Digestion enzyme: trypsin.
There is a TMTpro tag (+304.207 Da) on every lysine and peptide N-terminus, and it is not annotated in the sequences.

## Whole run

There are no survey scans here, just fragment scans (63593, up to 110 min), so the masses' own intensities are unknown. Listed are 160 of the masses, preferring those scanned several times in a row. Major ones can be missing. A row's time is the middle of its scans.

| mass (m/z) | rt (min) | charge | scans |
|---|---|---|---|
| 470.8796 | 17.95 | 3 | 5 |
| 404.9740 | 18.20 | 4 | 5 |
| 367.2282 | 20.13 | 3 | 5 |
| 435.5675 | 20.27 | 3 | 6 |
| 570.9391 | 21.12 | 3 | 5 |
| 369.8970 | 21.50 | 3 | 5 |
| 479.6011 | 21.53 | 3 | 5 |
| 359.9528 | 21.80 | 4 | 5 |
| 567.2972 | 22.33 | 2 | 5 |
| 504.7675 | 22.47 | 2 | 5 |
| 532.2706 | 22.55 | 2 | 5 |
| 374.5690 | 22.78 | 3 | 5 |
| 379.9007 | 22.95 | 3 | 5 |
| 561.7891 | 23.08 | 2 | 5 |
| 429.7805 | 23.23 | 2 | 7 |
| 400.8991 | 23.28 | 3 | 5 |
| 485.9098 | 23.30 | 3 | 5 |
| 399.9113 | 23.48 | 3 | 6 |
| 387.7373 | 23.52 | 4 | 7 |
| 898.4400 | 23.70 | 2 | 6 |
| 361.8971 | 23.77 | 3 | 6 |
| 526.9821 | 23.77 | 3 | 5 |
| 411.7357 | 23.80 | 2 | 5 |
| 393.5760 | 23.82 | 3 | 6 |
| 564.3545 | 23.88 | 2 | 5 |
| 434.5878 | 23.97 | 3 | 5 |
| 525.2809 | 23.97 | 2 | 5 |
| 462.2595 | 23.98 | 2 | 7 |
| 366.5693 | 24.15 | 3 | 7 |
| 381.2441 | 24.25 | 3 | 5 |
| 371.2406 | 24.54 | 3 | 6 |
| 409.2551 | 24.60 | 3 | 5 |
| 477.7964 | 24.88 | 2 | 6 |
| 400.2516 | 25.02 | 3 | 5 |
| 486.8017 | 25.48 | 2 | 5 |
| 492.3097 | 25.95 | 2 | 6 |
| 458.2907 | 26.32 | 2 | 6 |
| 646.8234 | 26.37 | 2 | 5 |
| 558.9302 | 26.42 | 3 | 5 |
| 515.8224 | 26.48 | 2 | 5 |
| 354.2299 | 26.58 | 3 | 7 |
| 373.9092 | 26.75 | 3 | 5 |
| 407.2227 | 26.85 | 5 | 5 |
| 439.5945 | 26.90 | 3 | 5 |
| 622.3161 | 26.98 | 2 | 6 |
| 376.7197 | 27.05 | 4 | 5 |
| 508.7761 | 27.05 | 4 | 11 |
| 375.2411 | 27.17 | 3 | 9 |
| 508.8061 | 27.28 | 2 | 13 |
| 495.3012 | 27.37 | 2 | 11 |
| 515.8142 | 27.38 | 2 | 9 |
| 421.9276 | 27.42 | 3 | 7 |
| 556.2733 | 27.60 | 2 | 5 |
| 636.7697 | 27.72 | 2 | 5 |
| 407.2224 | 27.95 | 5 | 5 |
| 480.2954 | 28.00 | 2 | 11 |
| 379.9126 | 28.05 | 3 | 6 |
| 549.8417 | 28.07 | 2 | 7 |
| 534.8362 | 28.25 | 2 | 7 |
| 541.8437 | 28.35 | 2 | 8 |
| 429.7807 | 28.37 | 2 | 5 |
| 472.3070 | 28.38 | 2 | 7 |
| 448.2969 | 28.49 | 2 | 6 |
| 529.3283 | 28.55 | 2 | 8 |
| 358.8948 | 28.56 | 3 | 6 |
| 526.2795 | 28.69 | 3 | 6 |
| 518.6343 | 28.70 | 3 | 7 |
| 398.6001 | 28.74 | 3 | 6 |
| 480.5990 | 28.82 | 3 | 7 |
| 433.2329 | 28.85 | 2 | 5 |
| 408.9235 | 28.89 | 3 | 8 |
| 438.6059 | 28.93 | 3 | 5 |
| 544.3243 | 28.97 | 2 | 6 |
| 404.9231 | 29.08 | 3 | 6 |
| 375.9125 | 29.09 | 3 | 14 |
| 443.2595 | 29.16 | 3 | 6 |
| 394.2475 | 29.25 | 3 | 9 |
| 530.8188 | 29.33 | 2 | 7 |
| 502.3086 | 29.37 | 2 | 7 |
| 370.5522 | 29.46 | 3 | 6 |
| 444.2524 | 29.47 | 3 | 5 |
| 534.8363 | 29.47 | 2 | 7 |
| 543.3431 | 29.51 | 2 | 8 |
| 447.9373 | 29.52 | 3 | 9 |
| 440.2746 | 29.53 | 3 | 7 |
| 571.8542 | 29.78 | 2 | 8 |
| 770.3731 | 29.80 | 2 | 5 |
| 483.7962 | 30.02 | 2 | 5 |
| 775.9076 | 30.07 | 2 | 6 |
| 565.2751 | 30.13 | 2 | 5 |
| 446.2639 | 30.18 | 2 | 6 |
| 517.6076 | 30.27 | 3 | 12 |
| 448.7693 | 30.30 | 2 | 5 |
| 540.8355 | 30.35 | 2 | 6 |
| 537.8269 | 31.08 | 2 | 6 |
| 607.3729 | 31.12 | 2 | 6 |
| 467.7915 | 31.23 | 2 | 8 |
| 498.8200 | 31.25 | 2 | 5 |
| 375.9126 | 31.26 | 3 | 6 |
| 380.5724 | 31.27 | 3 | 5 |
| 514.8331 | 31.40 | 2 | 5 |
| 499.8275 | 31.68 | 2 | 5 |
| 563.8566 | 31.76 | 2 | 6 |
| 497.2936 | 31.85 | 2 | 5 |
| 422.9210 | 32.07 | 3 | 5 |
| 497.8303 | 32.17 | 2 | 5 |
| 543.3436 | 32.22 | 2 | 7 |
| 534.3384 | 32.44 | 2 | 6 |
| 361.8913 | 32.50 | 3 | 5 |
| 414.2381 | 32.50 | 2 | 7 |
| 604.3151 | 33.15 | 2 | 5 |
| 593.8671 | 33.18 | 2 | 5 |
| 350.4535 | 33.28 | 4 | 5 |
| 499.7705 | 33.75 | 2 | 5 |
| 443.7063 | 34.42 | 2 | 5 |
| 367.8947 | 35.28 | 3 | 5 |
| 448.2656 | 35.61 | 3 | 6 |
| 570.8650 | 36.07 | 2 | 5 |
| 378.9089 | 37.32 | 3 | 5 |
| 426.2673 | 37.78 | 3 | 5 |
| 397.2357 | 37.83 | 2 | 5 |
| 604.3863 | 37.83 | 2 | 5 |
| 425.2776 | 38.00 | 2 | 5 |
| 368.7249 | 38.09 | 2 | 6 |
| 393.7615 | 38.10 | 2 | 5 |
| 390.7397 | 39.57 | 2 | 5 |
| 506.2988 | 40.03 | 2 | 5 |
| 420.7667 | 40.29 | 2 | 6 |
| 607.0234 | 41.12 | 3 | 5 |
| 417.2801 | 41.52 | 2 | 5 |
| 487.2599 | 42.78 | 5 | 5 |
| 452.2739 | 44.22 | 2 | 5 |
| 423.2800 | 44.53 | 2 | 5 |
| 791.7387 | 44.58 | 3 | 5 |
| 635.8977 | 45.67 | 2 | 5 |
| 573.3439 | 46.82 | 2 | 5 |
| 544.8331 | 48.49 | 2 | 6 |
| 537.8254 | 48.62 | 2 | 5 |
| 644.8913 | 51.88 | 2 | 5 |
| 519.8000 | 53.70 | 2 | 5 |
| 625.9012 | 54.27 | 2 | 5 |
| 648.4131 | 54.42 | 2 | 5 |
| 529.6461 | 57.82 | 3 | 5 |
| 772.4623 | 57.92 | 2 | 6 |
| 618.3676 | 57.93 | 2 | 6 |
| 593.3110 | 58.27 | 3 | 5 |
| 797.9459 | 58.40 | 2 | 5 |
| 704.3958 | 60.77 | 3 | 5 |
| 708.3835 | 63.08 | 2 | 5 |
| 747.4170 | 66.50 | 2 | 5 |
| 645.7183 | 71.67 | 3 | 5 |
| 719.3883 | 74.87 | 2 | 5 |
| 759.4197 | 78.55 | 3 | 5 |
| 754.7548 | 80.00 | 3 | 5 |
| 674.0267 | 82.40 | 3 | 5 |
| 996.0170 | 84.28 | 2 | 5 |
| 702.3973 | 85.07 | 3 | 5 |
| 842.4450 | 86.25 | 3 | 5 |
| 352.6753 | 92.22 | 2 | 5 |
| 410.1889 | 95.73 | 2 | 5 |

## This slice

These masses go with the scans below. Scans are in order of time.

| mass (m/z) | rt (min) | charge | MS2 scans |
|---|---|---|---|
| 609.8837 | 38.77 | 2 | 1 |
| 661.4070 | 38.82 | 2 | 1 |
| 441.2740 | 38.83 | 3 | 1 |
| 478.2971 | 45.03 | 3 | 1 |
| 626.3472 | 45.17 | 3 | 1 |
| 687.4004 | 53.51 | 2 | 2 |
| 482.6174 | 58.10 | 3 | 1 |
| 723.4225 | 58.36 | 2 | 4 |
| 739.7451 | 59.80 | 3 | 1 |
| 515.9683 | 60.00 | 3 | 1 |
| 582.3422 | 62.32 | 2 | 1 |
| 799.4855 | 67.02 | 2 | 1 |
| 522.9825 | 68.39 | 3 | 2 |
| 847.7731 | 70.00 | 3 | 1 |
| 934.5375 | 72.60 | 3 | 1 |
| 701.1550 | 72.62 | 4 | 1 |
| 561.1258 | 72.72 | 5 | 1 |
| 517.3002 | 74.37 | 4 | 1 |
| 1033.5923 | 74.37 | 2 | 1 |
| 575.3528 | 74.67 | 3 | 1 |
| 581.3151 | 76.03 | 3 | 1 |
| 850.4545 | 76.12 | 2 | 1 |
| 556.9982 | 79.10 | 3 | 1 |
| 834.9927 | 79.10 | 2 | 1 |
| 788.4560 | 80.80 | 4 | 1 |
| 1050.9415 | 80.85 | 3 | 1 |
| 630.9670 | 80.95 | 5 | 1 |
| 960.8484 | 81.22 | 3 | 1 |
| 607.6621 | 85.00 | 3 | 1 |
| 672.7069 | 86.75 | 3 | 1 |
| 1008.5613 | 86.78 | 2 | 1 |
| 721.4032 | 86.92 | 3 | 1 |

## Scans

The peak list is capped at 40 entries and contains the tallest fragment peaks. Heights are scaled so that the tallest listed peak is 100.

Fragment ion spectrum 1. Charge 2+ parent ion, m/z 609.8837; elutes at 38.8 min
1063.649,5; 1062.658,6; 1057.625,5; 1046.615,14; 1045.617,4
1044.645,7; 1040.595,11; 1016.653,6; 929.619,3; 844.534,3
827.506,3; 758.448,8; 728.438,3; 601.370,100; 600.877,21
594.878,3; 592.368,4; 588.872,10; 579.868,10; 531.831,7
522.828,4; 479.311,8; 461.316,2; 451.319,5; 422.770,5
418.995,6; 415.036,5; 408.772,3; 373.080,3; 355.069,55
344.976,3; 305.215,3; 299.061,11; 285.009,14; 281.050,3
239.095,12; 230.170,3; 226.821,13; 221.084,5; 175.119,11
Assignment: RGNIVLSR (confident, 98%)
Interpreted peaks: y(1) at 175.119, cleaved tag at 305.215, b(5)++ at 422.770, b(1) at 461.316, b(6)++ at 479.311, b(7)++ at 522.828, p-H2O++ at 600.877, p-NH3++ at 601.370, b(4)-NH3 at 728.438, y(7) at 758.448, b(5)-NH3 at 827.506, b(5) at 844.534, a(7) at 1016.653, b(7) at 1044.645

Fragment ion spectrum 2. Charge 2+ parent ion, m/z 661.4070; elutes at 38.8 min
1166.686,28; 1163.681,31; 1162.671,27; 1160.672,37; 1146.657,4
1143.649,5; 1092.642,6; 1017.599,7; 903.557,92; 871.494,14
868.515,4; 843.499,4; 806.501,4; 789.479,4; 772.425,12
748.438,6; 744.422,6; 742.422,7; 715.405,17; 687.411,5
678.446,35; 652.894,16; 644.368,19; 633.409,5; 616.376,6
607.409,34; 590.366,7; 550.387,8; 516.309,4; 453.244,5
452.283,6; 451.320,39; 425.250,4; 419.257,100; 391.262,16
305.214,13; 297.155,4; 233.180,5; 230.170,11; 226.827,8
Assignment: NPQAGVK (confident, 99%)
Interpreted peaks: internal-PQA at 297.155, cleaved tag at 305.214, a(1) at 391.262, b(1) at 419.257, y(1) at 451.320, y(6)++ at 452.283, internal-PQAGV at 453.244, b(2) at 516.309, y(2) at 550.387, y(3) at 607.409, a(3) at 616.376, b(3) at 644.368, p-NH3++ at 652.894, y(4) at 678.446, a(4) at 687.411, b(4) at 715.405, b(5) at 772.425, y(5)-NH3 at 789.479, y(5) at 806.501, a(6) at 843.499, b(6) at 871.494, y(6) at 903.557

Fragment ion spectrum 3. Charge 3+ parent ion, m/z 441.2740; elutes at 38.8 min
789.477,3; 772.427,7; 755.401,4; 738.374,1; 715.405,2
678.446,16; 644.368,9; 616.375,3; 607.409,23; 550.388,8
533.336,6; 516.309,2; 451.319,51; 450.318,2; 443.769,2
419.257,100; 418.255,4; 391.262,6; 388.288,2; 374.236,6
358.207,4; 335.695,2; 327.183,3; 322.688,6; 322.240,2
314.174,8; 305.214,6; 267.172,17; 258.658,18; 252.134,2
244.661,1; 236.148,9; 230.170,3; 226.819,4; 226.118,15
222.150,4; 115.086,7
Same neutral mass as scan 2, at another charge and at about the same time. The peaks in common include scan 2's b(2), b(3), b(4), b(5), y(1), y(2), y(3) and y(4).
Assignment: NPQAGVK (confident, 99%)
Interpreted peaks: internal-PQ at 226.118, y(4)+++ at 226.819, cleaved tag at 305.214, a(1) at 391.262, b(1) at 419.257, y(6)-NH3++ at 443.769, y(1) at 451.319, b(2) at 516.309, y(2) at 550.388, y(3) at 607.409, a(3) at 616.375, b(3) at 644.368, y(4) at 678.446, b(4) at 715.405, b(5)-NH3 at 755.401, b(5) at 772.427, y(5)-NH3 at 789.477

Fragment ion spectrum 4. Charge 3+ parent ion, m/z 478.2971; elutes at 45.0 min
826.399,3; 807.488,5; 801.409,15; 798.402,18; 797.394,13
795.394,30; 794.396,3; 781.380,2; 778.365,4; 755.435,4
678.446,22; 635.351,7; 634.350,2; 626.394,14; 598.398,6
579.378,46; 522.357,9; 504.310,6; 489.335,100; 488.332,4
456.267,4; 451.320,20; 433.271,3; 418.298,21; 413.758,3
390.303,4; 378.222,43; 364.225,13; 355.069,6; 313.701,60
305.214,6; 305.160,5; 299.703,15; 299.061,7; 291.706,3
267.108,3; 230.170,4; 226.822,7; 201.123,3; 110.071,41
Assignment: LAHEVGAK (confident, 99%)
Interpreted peaks: immonium H at 110.071, internal-HE at 267.108, cleaved tag at 305.214, b(3)++ at 313.701, b(4)++ at 378.222, a(1) at 390.303, b(1) at 418.298, y(1) at 451.320, b(6)++ at 456.267, b(2) at 489.335, y(2) at 522.357, y(3) at 579.378, a(3) at 598.398, b(3) at 626.394, y(4) at 678.446, b(4) at 755.435, y(5) at 807.488

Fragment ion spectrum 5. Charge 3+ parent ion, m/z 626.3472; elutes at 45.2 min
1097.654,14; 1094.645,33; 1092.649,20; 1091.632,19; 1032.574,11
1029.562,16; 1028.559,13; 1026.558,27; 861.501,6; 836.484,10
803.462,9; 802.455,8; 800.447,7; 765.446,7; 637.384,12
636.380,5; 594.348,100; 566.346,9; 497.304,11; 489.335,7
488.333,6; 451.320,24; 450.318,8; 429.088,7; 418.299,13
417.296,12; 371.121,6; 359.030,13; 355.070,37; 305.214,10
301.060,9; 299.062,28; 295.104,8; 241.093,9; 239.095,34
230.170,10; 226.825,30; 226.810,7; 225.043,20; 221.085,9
Assignment: unknown

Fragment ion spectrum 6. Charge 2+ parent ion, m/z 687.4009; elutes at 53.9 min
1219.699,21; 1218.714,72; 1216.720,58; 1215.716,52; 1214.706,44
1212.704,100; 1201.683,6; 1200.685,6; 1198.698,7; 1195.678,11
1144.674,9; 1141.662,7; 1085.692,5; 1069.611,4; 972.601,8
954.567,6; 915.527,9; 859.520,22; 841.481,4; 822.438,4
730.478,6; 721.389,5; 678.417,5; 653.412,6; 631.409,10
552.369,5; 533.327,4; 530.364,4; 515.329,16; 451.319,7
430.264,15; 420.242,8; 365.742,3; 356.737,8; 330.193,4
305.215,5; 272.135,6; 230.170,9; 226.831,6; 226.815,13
Assignment: unknown

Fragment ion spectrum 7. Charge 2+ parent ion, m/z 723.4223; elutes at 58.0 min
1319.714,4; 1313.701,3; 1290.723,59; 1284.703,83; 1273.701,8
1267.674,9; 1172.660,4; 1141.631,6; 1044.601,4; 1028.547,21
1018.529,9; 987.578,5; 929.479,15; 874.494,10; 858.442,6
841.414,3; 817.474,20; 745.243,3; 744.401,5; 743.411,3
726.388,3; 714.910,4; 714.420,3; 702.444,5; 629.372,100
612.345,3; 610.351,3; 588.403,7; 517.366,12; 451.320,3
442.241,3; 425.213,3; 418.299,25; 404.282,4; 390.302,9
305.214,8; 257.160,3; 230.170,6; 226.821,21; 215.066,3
Assignment: LVANN[+0.9840]GLGQVR (confident, 99%)
Interpreted peaks: y(2)-NH3 at 257.160, cleaved tag at 305.214, a(1) at 390.302, b(1) at 418.299, y(4)-NH3 at 442.241, b(2) at 517.366, b(3) at 588.403, y(6)-NH3 at 612.345, y(6) at 629.372, b(4) at 702.444, p-H2O++ at 714.420, p-NH3++ at 714.910, y(7) at 744.401, b(5) at 817.474, y(8)-NH3 at 841.414, y(8) at 858.442, b(6) at 874.494, y(9) at 929.479, b(7) at 987.578, y(10) at 1028.547, b(8) at 1044.601, b(9) at 1172.660

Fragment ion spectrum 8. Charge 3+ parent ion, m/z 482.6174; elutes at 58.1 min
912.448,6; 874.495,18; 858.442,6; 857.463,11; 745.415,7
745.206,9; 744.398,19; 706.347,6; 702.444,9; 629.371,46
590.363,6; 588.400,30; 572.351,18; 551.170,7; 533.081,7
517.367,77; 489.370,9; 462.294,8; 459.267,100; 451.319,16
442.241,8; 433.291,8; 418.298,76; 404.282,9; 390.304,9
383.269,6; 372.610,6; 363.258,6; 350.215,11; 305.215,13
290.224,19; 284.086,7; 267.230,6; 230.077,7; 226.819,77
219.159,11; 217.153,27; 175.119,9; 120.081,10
The same neutral mass as scan 7, in a different charge state and at about the same time. Recurring here: scan 7's b(1), b(2), b(3), b(4), b(6), y(6), y(7) and y(8).
Assignment: LVANN[+0.9840]GLGQVR (confident, 99%)
Interpreted peaks: y(1) at 175.119, internal-NN[+0.9840] at 230.077, cleaved tag at 305.215, a(1) at 390.304, b(1) at 418.298, y(4)-NH3 at 442.241, y(4) at 459.267, a(2) at 489.370, b(2) at 517.367, y(5) at 572.351, b(3) at 588.400, y(6) at 629.371, b(4) at 702.444, y(7) at 744.398, b(6)-NH3 at 857.463, y(8) at 858.442, b(6) at 874.495, y(9)-NH3 at 912.448

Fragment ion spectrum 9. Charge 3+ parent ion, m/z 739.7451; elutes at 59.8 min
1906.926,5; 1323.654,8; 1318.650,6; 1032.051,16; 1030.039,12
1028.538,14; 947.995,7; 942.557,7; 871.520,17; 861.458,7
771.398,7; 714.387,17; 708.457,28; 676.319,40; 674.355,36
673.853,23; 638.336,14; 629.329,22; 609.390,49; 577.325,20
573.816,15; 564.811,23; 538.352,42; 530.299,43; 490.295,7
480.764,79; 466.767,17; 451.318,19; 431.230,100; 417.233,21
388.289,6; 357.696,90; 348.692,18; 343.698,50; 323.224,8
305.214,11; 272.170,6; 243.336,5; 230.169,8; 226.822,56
Assignment: GQSHFVVSEAYVASK (confident, 99%)
Interpreted peaks: cleaved tag at 305.214, b(4)-H2O++ at 348.692, b(4)++ at 357.696, b(5)++ at 431.230, y(1) at 451.318, b(6)++ at 480.764, b(2) at 490.295, b(7)++ at 530.299, y(2) at 538.352, b(8)-H2O++ at 564.811, b(8)++ at 573.816, b(3) at 577.325, y(3) at 609.390, b(9)-H2O++ at 629.329, b(9)++ at 638.336, b(10)++ at 673.853, b(10)++ iso1 at 674.355, y(4) at 708.457, b(4) at 714.387, b(5) at 861.458, y(5) at 871.520, y(6) at 942.557

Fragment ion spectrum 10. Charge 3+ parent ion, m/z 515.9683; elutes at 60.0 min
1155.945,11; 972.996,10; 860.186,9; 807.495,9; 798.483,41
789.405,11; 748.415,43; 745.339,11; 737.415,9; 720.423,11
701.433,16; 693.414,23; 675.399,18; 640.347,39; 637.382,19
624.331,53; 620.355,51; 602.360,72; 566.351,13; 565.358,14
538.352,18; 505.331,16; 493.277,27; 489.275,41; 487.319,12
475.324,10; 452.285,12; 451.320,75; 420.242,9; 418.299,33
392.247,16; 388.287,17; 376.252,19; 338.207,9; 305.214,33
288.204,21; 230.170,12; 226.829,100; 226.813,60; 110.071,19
Assignment: LSDQPVLSVQR (confident, 99%)
Interpreted peaks: cleaved tag at 305.214, b(1) at 418.299, b(2)-H2O at 487.319, y(4) at 489.275, b(2) at 505.331, y(5) at 602.360, b(3) at 620.355, y(6) at 701.433, a(4) at 720.423, b(4) at 748.415, y(7) at 798.483

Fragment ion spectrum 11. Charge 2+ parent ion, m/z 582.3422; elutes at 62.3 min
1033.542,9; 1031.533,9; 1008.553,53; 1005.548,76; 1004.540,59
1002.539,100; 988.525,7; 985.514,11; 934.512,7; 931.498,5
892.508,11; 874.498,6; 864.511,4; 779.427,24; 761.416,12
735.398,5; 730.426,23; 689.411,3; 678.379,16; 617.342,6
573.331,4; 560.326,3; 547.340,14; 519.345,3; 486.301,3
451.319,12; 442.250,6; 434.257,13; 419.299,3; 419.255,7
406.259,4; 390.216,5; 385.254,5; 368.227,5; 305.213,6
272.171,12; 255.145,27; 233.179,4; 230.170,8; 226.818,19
Assignment: EIMTLPR (confident, 99%)
Interpreted peaks: y(2)-NH3 at 255.145, y(2) at 272.171, cleaved tag at 305.213, y(3)-NH3 at 368.227, y(3) at 385.254, a(1) at 406.259, b(1) at 434.257, y(4) at 486.301, a(2) at 519.345, b(2) at 547.340, p-H2O++ at 573.331, y(5) at 617.342, b(3) at 678.379, y(6) at 730.426, b(4)-H2O at 761.416, b(4) at 779.427, a(5) at 864.511, b(5)-H2O at 874.498, b(5) at 892.508

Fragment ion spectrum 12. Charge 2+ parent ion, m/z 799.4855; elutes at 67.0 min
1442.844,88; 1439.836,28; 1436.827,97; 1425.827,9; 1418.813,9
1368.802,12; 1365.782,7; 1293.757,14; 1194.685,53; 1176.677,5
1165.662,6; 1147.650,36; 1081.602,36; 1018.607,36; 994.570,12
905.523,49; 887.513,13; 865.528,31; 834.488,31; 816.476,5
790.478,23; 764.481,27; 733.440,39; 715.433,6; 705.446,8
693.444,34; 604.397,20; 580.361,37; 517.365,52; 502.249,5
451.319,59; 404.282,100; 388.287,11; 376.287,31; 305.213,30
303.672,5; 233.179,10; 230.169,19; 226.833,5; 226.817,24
Assignment: VLSETALEK (confident, 99%)
Interpreted peaks: cleaved tag at 305.213, a(1) at 376.287, b(1) at 404.282, y(1) at 451.319, b(2) at 517.365, y(2) at 580.361, b(3) at 604.397, y(3) at 693.444, a(4) at 705.446, b(4)-H2O at 715.433, b(4) at 733.440, y(4) at 764.481, p-H2O++ at 790.478, b(5)-H2O at 816.476, b(5) at 834.488, y(5) at 865.528, b(6)-H2O at 887.513, b(6) at 905.523, y(6) at 994.570, b(7) at 1018.607, y(7) at 1081.602, b(8) at 1147.650, y(8)-H2O at 1176.677, y(8) at 1194.685

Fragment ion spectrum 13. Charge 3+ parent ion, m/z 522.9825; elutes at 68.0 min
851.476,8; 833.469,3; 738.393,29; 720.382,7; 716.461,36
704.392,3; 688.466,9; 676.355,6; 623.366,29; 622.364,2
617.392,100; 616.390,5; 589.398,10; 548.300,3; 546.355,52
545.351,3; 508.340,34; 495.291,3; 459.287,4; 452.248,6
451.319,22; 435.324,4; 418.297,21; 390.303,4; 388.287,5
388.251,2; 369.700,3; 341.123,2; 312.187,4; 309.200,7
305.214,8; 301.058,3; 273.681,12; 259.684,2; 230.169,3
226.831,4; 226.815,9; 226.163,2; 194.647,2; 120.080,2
Assignment: LQAVLDN[+0.9840]GK (confident, 99%)
Interpreted peaks: y(1)++ at 226.163, cleaved tag at 305.214, y(3)++ at 312.187, y(4)++ at 369.700, a(1) at 390.303, b(1) at 418.297, y(1) at 451.319, y(2) at 508.340, b(2) at 546.355, a(3) at 589.398, b(3) at 617.392, y(3) at 623.366, a(4) at 688.466, b(4) at 716.461, y(4)-H2O at 720.382, y(4) at 738.393, y(5)-H2O at 833.469, y(5) at 851.476

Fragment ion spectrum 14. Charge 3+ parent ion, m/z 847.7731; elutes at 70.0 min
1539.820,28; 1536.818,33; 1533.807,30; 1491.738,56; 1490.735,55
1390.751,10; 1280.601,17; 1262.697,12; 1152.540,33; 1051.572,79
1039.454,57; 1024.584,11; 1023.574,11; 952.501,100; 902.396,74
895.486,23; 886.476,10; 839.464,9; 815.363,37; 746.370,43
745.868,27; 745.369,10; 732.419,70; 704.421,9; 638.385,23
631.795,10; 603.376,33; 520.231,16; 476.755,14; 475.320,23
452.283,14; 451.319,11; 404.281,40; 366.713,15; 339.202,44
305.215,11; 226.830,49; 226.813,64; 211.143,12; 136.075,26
Assignment: VAQEYGVPLQLHSGSGFYER (confident, 99%)
Interpreted peaks: immonium Y at 136.075, internal-PL at 211.143, cleaved tag at 305.215, internal-PLQ at 339.202, b(1) at 404.281, internal-PLQL at 452.283, b(2) at 475.320, y(9)++ at 520.231, b(3) at 603.376, y(11)-H2O++ at 631.795, a(4) at 704.421, b(4) at 732.419, y(13)++ at 745.868, y(13)++ iso1 at 746.370, y(7) at 815.363, b(5) at 895.486, y(8) at 902.396, b(6) at 952.501, a(7) at 1023.574, a(7) iso1 at 1024.584, y(9) at 1039.454, b(7) at 1051.572, y(10) at 1152.540, y(11) at 1280.601, y(13) at 1490.735, y(13) iso1 at 1491.738

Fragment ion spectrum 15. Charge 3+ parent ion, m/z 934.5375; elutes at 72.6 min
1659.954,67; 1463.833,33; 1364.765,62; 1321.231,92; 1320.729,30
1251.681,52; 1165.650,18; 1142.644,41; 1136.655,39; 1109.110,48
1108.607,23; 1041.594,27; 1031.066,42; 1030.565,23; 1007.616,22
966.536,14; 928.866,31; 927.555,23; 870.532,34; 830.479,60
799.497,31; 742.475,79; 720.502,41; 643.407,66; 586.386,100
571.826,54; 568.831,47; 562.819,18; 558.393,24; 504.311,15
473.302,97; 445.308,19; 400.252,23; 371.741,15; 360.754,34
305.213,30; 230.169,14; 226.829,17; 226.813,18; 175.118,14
Assignment: PAIGVGAGNTPVVIDETADIKR (confident, 99%)
Interpreted peaks: y(1) at 175.118, cleaved tag at 305.213, y(3)++ at 360.754, a(2) at 445.308, b(2) at 473.302, y(6)++ at 504.311, a(3) at 558.393, y(7)++ at 568.831, b(3) at 586.386, b(4) at 643.407, y(3) at 720.502, b(5) at 742.475, b(6) at 799.497, y(12)++ at 830.479, b(7) at 870.532, b(8) at 927.555, p-NH3+++ at 928.866, y(15)++ at 966.536, y(6) at 1007.616, y(17)++ at 1030.565, y(17)++ iso1 at 1031.066, b(9) at 1041.594, y(19)++ at 1108.607, y(19)++ iso1 at 1109.110, y(7) at 1136.655, b(10) at 1142.644, y(8) at 1251.681, y(9) at 1364.765, y(10) at 1463.833, y(12) at 1659.954

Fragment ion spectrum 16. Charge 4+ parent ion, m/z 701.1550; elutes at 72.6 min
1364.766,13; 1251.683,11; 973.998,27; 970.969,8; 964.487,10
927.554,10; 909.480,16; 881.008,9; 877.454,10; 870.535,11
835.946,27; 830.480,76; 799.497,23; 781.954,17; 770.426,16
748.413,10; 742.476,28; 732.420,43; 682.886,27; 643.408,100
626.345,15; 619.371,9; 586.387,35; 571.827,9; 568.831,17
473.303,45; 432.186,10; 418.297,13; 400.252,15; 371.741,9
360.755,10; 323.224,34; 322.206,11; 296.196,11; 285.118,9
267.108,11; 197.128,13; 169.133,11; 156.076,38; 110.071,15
Same neutral mass as scan 15, at another charge and at about the same time. The peaks in common include that scan's b(6), b(7), b(8), y(3)++, y(7)++, y(8), y(9) and y(12)++.
Assignment: PAIGVGAGNTPVVIDETADIKR (confident, 99%)
Interpreted peaks: internal-PV-CO at 169.133, internal-PV at 197.128, internal-PVV at 296.196, y(3)++ at 360.755, b(2) at 473.303, y(7)++ at 568.831, b(3) at 586.387, y(8)++ at 626.345, b(4) at 643.408, y(9)++ at 682.886, y(10)++ at 732.420, b(5) at 742.476, y(11)++ at 781.954, b(6) at 799.497, y(12)++ at 830.480, b(7) at 870.535, y(13)++ at 881.008, b(8) at 927.554, y(8) at 1251.683, y(9) at 1364.766

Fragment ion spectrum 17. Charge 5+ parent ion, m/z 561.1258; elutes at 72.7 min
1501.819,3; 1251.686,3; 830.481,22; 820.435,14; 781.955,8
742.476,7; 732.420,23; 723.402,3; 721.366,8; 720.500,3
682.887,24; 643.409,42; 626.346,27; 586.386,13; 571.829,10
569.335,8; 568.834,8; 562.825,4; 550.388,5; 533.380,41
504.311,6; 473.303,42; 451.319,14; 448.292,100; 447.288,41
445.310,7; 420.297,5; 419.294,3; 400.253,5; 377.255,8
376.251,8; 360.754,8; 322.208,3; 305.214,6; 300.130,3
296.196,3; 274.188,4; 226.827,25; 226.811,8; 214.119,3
The same neutral mass as scan 16, at another charge and at about the same time. Shared peaks include that scan's y(3)++, y(7)++, y(8), y(8)++, y(9)++, y(10)++, y(11)++ and y(12)++.
Assignment: PAIGVGAGNTPVVIDETADIKR (confident, 99%)
Interpreted peaks: internal-GVG at 214.119, internal-PVV at 296.196, internal-GAGN at 300.130, cleaved tag at 305.214, y(3)++ at 360.754, a(2) at 445.310, b(2) at 473.303, y(6)++ at 504.311, y(7)++ at 568.834, y(7)++ iso1 at 569.335, b(3) at 586.386, y(8)++ at 626.346, b(4) at 643.409, y(9)++ at 682.887, y(3) at 720.500, y(10)++ at 732.420, b(5) at 742.476, y(11)++ at 781.955, y(12)++ at 830.481, y(8) at 1251.686

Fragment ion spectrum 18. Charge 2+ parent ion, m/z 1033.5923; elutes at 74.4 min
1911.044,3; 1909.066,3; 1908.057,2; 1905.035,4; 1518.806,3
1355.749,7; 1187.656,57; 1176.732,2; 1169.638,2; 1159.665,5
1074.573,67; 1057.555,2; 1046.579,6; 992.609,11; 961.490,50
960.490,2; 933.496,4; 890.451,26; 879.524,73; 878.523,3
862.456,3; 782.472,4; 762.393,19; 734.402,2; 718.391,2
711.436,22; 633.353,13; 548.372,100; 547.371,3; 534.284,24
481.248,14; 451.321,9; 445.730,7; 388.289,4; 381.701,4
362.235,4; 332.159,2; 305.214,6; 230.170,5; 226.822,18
Assignment: GGDVEQALLPAYPK (confident, 99%)
Interpreted peaks: cleaved tag at 305.214, internal-PAY at 332.159, b(1) at 362.235, y(1) at 451.321, b(3) at 534.284, y(2) at 548.372, b(4) at 633.353, y(3) at 711.436, a(5) at 734.402, b(5) at 762.393, y(4) at 782.472, a(6) at 862.456, y(5) at 879.524, b(6) at 890.451, a(7) at 933.496, b(7) at 961.490, y(6) at 992.609, a(8) at 1046.579, b(8)-NH3 at 1057.555, b(8) at 1074.573, a(9) at 1159.665, b(9)-H2O at 1169.638, y(8) at 1176.732, b(9) at 1187.656, b(11) at 1355.749, b(12) at 1518.806

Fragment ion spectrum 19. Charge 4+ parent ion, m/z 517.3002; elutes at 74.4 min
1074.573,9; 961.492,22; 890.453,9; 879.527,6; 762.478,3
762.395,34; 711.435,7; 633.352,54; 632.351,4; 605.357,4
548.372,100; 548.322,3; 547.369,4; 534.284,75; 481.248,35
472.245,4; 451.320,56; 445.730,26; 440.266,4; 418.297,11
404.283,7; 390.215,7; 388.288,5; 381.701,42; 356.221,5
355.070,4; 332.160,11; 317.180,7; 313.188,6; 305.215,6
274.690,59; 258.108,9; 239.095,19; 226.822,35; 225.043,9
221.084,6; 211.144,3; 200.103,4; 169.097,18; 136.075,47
The same neutral mass as scan 18, in a different charge state and at about the same time. Shared peaks include scan 18's b(5), b(6), b(7), b(8), y(1), y(2), y(3) and y(5).
Assignment: GGDVEQALLPAYPK (confident, 99%)
Interpreted peaks: immonium Y at 136.075, internal-PA at 169.097, internal-QA at 200.103, internal-LP at 211.144, internal-EQ at 258.108, y(2)++ at 274.690, cleaved tag at 305.215, internal-QAL at 313.188, internal-PAY at 332.160, y(3)++ at 356.221, y(5)++ at 440.266, y(1) at 451.320, b(3) at 534.284, y(2) at 548.372, a(4) at 605.357, b(4) at 633.352, y(3) at 711.435, b(5) at 762.395, y(5) at 879.527, b(6) at 890.453, b(7) at 961.492, b(8) at 1074.573

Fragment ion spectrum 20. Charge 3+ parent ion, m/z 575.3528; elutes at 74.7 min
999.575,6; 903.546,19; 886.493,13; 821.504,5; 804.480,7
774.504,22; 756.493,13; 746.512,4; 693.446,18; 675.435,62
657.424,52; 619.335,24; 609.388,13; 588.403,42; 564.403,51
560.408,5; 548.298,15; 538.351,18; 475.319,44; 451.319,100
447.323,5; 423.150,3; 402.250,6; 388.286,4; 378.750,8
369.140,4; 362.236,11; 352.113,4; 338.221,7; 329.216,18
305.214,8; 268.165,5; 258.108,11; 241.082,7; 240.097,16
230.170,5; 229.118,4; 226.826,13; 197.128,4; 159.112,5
Assignment: GLISVEQEIK (confident, 99%)
Interpreted peaks: internal-VE at 229.118, internal-EQ-H2O at 240.097, internal-EQ at 258.108, cleaved tag at 305.214, y(3)-H2O++ at 338.221, b(1) at 362.236, y(4)-H2O++ at 402.250, a(2) at 447.323, y(1) at 451.319, b(2) at 475.319, a(3) at 560.408, y(2) at 564.403, b(3) at 588.403, b(4)-H2O at 657.424, b(4) at 675.435, y(3) at 693.446, a(5) at 746.512, b(5)-H2O at 756.493, b(5) at 774.504, y(4)-NH3 at 804.480, y(4) at 821.504, b(6) at 903.546
Apparently also in the isolation window: NEAPLGIVYGSDAVASK, charge 4, m/z 575.57; its peaks: y(2) at 538.351, b(2) at 548.298, y(3) at 609.388, b(3) at 619.335, b(6) at 886.493, b(7) at 999.575

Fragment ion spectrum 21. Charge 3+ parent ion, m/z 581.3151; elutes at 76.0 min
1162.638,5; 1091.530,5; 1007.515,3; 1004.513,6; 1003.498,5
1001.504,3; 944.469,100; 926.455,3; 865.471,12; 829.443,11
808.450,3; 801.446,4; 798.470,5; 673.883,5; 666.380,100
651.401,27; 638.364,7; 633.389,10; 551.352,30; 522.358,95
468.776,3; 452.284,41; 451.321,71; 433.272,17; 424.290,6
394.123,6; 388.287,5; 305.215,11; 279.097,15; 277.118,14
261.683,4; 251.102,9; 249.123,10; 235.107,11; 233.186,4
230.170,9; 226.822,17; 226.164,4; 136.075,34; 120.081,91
Assignment: FVDYDFEAK (confident, 99%)
Interpreted peaks: immonium F at 120.081, immonium Y at 136.075, y(1)++ at 226.164, internal-FE-CO at 249.123, internal-DY-CO at 251.102, y(2)++ at 261.683, internal-FE at 277.118, internal-DY at 279.097, cleaved tag at 305.215, internal-DYD at 394.123, a(1) at 424.290, y(1) at 451.321, b(1) at 452.284, y(2) at 522.358, b(2) at 551.352, y(3)-H2O at 633.389, y(3) at 651.401, b(3) at 666.380, y(4) at 798.470, a(4) at 801.446, b(4) at 829.443, b(5)-H2O at 926.455, b(5) at 944.469, b(6) at 1091.530

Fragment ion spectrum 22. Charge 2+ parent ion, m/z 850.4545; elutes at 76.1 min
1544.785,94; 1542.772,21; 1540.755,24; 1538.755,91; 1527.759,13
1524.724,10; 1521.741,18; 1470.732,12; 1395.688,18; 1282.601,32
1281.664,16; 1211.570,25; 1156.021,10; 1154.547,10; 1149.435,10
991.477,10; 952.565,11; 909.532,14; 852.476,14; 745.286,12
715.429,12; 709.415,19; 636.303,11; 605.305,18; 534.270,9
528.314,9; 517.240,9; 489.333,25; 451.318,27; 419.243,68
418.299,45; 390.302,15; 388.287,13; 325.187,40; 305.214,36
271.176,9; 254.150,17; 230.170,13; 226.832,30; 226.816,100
Assignment: IAGYSLGEADMLR (confident, 99%)
Interpreted peaks: y(2)-NH3 at 271.176, cleaved tag at 305.214, a(1) at 390.302, b(1) at 418.299, y(3) at 419.243, b(2) at 489.333, y(4)-NH3 at 517.240, y(4) at 534.270, y(5) at 605.305, b(4) at 709.415, b(6) at 909.532, y(9) at 991.477, y(10) at 1154.547, y(11) at 1211.570, b(10) at 1281.664, y(12) at 1282.601

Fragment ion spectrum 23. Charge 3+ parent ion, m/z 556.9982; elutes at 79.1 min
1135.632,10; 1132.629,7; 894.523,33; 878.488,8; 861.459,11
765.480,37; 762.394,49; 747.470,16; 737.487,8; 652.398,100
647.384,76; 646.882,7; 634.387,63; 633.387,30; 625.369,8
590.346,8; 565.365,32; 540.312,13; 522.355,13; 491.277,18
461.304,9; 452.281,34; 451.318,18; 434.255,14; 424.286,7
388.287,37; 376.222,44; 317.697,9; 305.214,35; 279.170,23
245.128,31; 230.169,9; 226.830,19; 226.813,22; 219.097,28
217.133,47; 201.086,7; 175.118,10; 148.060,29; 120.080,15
Assignment: EGVGDVKPFL (confident, 99%)
Interpreted peaks: immonium F at 120.080, y(2) at 279.170, cleaved tag at 305.214, y(3) at 376.222, b(1) at 434.255, b(2) at 491.277, b(3) at 590.346, b(7)++ at 647.384, b(5) at 762.394, b(6) at 861.459

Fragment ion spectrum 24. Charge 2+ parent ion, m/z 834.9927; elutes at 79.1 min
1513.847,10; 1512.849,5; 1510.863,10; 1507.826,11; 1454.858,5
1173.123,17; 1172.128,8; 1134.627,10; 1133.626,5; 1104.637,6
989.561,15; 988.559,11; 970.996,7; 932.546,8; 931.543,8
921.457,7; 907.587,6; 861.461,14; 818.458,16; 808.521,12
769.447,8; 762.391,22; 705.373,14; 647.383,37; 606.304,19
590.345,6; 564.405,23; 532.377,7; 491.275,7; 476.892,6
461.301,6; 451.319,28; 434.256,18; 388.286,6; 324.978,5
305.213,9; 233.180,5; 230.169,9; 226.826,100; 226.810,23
The same neutral mass as scan 23, at another charge and at about the same time. Recurring here: scan 23's b(1), b(2), b(3), b(5), b(6) and b(7)++.
Assignment: EGVGDVKPFL (confident, 99%)
Interpreted peaks: cleaved tag at 305.213, b(1) at 434.256, b(2) at 491.275, b(3) at 590.345, b(7)++ at 647.383, b(5) at 762.391, b(9)++ at 769.447, y(4) at 808.521, b(6) at 861.461, y(5) at 907.587

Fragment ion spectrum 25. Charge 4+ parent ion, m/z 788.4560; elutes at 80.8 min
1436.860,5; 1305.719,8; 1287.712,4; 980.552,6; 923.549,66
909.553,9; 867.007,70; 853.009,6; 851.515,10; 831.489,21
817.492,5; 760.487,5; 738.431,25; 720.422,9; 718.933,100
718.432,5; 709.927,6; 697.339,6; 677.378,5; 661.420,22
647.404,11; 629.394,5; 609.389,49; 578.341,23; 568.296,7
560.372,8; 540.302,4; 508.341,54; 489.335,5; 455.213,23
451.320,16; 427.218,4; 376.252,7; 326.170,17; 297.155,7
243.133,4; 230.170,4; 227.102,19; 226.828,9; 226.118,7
Assignment: ALASLEKDPQAIPEVELETGK (confident, 99%)
Interpreted peaks: internal-PQ at 226.118, internal-PE at 227.102, internal-LE at 243.133, internal-PQA at 297.155, internal-PEV at 326.170, b(1) at 376.252, y(1) at 451.320, internal-PEVE at 455.213, b(2) at 489.335, y(2) at 508.341, b(3) at 560.372, internal-PEVEL at 568.296, y(3) at 609.389, b(4)-H2O at 629.394, b(4) at 647.404, b(7)++ at 661.420, internal-EKD at 677.378, internal-PEVELE at 697.339, b(8)-H2O++ at 709.927, b(8)++ at 718.933, y(4)-H2O at 720.422, y(4) at 738.431, b(5) at 760.487, b(10)++ at 831.489, y(5) at 851.515, b(11)++ at 867.007, b(12)++ at 923.549, y(6) at 980.552, y(9)-H2O at 1287.712, y(9) at 1305.719, b(8) at 1436.860

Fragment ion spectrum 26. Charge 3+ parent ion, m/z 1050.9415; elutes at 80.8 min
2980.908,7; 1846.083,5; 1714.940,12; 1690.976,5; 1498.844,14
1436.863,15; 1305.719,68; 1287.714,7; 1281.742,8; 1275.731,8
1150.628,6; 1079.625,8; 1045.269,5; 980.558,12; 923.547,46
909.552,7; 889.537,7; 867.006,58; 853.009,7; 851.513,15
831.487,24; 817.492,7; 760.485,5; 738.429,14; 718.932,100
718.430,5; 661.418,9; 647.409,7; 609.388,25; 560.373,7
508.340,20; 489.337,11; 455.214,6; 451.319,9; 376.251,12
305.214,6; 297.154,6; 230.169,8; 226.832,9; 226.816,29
Same neutral mass as scan 25, at another charge and at about the same time. The peaks in common include scan 25's b(12)++, y(1), y(2), y(3), y(4), y(5), y(6) and y(9).
Assignment: ALASLEKDPQAIPEVELETGK (confident, 99%)
Interpreted peaks: internal-PQA at 297.154, cleaved tag at 305.214, b(1) at 376.251, y(1) at 451.319, internal-PEVE at 455.214, b(2) at 489.337, y(2) at 508.340, b(3) at 560.373, y(3) at 609.388, b(4) at 647.409, b(7)++ at 661.418, b(8)++ at 718.932, y(4) at 738.429, b(5) at 760.485, b(10)++ at 831.487, y(5) at 851.513, b(11)++ at 867.006, b(6) at 889.537, b(12)++ at 923.547, y(6) at 980.558, p-NH3+++ at 1045.269, y(7) at 1079.625, y(9)-H2O at 1287.714, y(9) at 1305.719, b(8) at 1436.863, y(13) at 1714.940, b(12) at 1846.083

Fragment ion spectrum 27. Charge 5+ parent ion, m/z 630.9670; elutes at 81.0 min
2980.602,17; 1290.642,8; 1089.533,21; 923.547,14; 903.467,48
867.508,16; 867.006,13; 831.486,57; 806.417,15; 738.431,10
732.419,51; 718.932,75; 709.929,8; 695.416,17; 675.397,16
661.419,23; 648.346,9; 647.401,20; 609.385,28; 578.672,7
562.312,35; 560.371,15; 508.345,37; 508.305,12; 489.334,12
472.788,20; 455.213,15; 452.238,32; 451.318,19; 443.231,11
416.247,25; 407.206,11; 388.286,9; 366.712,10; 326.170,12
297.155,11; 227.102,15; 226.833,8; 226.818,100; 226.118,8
Same neutral mass as scan 25, at another charge and at about the same time. Shared peaks include that scan's b(8)++, b(10)++, b(11)++, b(12)++, y(1), y(2), y(3) and y(4).
Assignment: ALASLEKDPQAIPEVELETGK (confident, 99%)
Interpreted peaks: internal-PQA at 297.155, internal-PEV at 326.170, y(1) at 451.318, internal-PEVE at 455.213, b(2) at 489.334, y(2) at 508.345, b(3) at 560.371, y(3) at 609.385, b(4) at 647.401, b(7)++ at 661.419, b(8)-H2O++ at 709.929, b(8)++ at 718.932, y(4) at 738.431, b(10)++ at 831.486, b(11)++ at 867.006, b(11)++ iso1 at 867.508, b(12)++ at 923.547

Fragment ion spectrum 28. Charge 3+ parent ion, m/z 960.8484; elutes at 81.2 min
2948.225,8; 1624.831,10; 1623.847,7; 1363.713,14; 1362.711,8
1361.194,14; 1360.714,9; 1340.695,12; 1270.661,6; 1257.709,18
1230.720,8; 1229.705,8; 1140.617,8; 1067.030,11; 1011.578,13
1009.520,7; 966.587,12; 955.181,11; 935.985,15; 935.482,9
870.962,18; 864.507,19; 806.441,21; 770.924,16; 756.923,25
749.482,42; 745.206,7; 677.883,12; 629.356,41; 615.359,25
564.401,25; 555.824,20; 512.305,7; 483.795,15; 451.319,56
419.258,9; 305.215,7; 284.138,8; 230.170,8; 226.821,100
Assignment: NKDGSFPWAEEFDGQIK (confident, 99%)
Interpreted peaks: internal-PW at 284.138, cleaved tag at 305.215, b(1) at 419.258, y(1) at 451.319, b(3)++ at 483.795, b(4)++ at 512.305, b(5)++ at 555.824, y(2) at 564.401, b(6)++ at 629.356, b(7)++ at 677.883, y(4) at 749.482, b(8)++ at 770.924, b(9)++ at 806.441, y(5) at 864.507, b(10)++ at 870.962, b(11)++ at 935.482, b(11)++ iso1 at 935.985, p-NH3+++ at 955.181, b(3) at 966.587, y(6) at 1011.578, y(7) at 1140.617, a(6) at 1229.705, b(6) at 1257.709, y(9) at 1340.695, y(11) at 1623.847

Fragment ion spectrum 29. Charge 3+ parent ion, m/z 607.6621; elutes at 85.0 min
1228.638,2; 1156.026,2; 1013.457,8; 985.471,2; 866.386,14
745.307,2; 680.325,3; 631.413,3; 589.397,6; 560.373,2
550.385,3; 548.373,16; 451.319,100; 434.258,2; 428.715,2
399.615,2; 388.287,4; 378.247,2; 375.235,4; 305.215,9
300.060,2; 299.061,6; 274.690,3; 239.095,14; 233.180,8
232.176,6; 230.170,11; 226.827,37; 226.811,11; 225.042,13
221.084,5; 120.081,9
Assignment: EMDADFLFPK (confident, 99%)
Interpreted peaks: immonium F at 120.081, y(2)++ at 274.690, cleaved tag at 305.215, b(1) at 434.258, y(1) at 451.319, y(2) at 548.373, b(3) at 680.325, b(5) at 866.386, b(6) at 1013.457

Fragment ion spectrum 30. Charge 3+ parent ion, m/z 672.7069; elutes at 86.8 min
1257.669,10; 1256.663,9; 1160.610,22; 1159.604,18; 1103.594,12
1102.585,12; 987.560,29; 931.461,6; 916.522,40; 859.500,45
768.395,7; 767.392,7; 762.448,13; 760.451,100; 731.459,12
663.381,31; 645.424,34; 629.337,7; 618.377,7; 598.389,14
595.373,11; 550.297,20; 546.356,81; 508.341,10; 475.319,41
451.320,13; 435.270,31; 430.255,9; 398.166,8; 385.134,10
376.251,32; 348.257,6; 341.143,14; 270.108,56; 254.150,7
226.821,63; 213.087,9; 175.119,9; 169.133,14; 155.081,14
Assignment: AVAVDPGDAGPVIDFLR (confident, 99%)
Interpreted peaks: internal-PG at 155.081, y(1) at 175.119, internal-DP at 213.087, internal-GPV at 254.150, internal-DPG at 270.108, internal-PGDA at 341.143, a(1) at 348.257, b(1) at 376.251, internal-DPGD at 385.134, internal-PGDAG at 398.166, y(7)++ at 430.255, y(3) at 435.270, b(2) at 475.319, b(3) at 546.356, y(4) at 550.297, b(4) at 645.424, y(5) at 663.381, b(5) at 760.451, y(6) at 762.448, y(7) at 859.500, y(8) at 916.522, y(9) at 987.560, y(10) at 1102.585, y(10) iso1 at 1103.594, y(11) at 1159.604, y(11) iso1 at 1160.610, y(12) at 1256.663, y(12) iso1 at 1257.669

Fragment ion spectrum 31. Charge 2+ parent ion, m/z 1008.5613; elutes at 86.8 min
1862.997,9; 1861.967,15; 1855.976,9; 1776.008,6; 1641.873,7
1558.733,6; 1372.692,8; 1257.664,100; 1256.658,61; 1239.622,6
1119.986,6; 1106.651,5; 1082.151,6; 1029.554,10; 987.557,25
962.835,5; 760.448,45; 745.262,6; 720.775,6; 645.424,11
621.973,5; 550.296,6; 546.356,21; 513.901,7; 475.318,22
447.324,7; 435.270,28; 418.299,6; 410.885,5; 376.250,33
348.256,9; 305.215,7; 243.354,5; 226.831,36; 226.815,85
The same neutral mass as scan 30, in a different charge state and at about the same time. Recurring here: scan 30's b(2), b(3), b(4), b(5), y(3), y(4), y(9) and y(12).
Assignment: AVAVDPGDAGPVIDFLR (confident, 99%)
Interpreted peaks: cleaved tag at 305.215, a(1) at 348.256, b(1) at 376.250, y(3) at 435.270, a(2) at 447.324, b(2) at 475.318, b(3) at 546.356, y(4) at 550.296, b(4) at 645.424, b(5) at 760.448, y(9) at 987.557, b(8) at 1029.554, y(12)-NH3 at 1239.622, y(12) at 1256.658

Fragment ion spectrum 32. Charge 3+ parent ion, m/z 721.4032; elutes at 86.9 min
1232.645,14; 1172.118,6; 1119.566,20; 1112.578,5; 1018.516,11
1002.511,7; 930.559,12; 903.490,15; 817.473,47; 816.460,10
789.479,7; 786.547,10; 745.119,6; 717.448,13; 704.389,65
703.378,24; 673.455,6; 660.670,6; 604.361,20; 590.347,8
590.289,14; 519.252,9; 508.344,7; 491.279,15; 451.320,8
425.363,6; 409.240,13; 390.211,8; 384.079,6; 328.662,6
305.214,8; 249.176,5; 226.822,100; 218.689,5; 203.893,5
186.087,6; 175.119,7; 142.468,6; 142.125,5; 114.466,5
Assignment: EVGNLLLTDSLLAETNR (confident, 98%)
Interpreted peaks: y(1) at 175.119, cleaved tag at 305.214, y(3) at 390.211, y(4) at 519.252, y(5) at 590.289, b(3) at 590.347, y(6) at 703.378, b(4) at 704.389, a(5) at 789.479, y(7) at 816.460, b(5) at 817.473, y(8) at 903.490, b(6) at 930.559, y(9) at 1018.516, y(10) at 1119.566, y(11) at 1232.645

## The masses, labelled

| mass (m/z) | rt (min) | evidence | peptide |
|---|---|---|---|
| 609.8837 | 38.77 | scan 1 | RGNIVLSR |
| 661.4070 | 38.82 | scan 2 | NPQAGVK |
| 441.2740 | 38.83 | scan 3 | NPQAGVK |
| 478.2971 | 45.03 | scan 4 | LAHEVGAK |
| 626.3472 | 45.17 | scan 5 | unknown |
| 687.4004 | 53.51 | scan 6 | unknown |
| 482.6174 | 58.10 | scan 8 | LVANN[+0.9840]GLGQVR |
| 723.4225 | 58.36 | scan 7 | LVANN[+0.9840]GLGQVR |
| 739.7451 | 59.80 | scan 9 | GQSHFVVSEAYVASK |
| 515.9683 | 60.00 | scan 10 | LSDQPVLSVQR |
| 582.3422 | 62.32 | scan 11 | EIMTLPR |
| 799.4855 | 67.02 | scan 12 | VLSETALEK |
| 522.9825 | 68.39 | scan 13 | LQAVLDN[+0.9840]GK |
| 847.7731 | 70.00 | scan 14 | VAQEYGVPLQLHSGSGFYER |
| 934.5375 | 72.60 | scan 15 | PAIGVGAGNTPVVIDETADIKR |
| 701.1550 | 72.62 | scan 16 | PAIGVGAGNTPVVIDETADIKR |
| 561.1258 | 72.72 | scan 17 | PAIGVGAGNTPVVIDETADIKR |
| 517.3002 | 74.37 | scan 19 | GGDVEQALLPAYPK |
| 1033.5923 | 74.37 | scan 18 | GGDVEQALLPAYPK |
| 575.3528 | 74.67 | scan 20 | GLISVEQEIK |
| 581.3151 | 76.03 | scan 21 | FVDYDFEAK |
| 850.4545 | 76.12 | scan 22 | IAGYSLGEADMLR |
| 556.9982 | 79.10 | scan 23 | EGVGDVKPFL |
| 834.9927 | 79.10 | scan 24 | EGVGDVKPFL |
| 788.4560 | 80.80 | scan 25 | ALASLEKDPQAIPEVELETGK |
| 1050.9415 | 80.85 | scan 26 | ALASLEKDPQAIPEVELETGK |
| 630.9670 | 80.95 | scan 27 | ALASLEKDPQAIPEVELETGK |
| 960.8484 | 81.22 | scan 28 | NKDGSFPWAEEFDGQIK |
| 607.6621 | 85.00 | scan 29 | EMDADFLFPK |
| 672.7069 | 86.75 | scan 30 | AVAVDPGDAGPVIDFLR |
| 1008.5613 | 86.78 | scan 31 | AVAVDPGDAGPVIDFLR |
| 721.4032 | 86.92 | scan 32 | EVGNLLLTDSLLAETNR |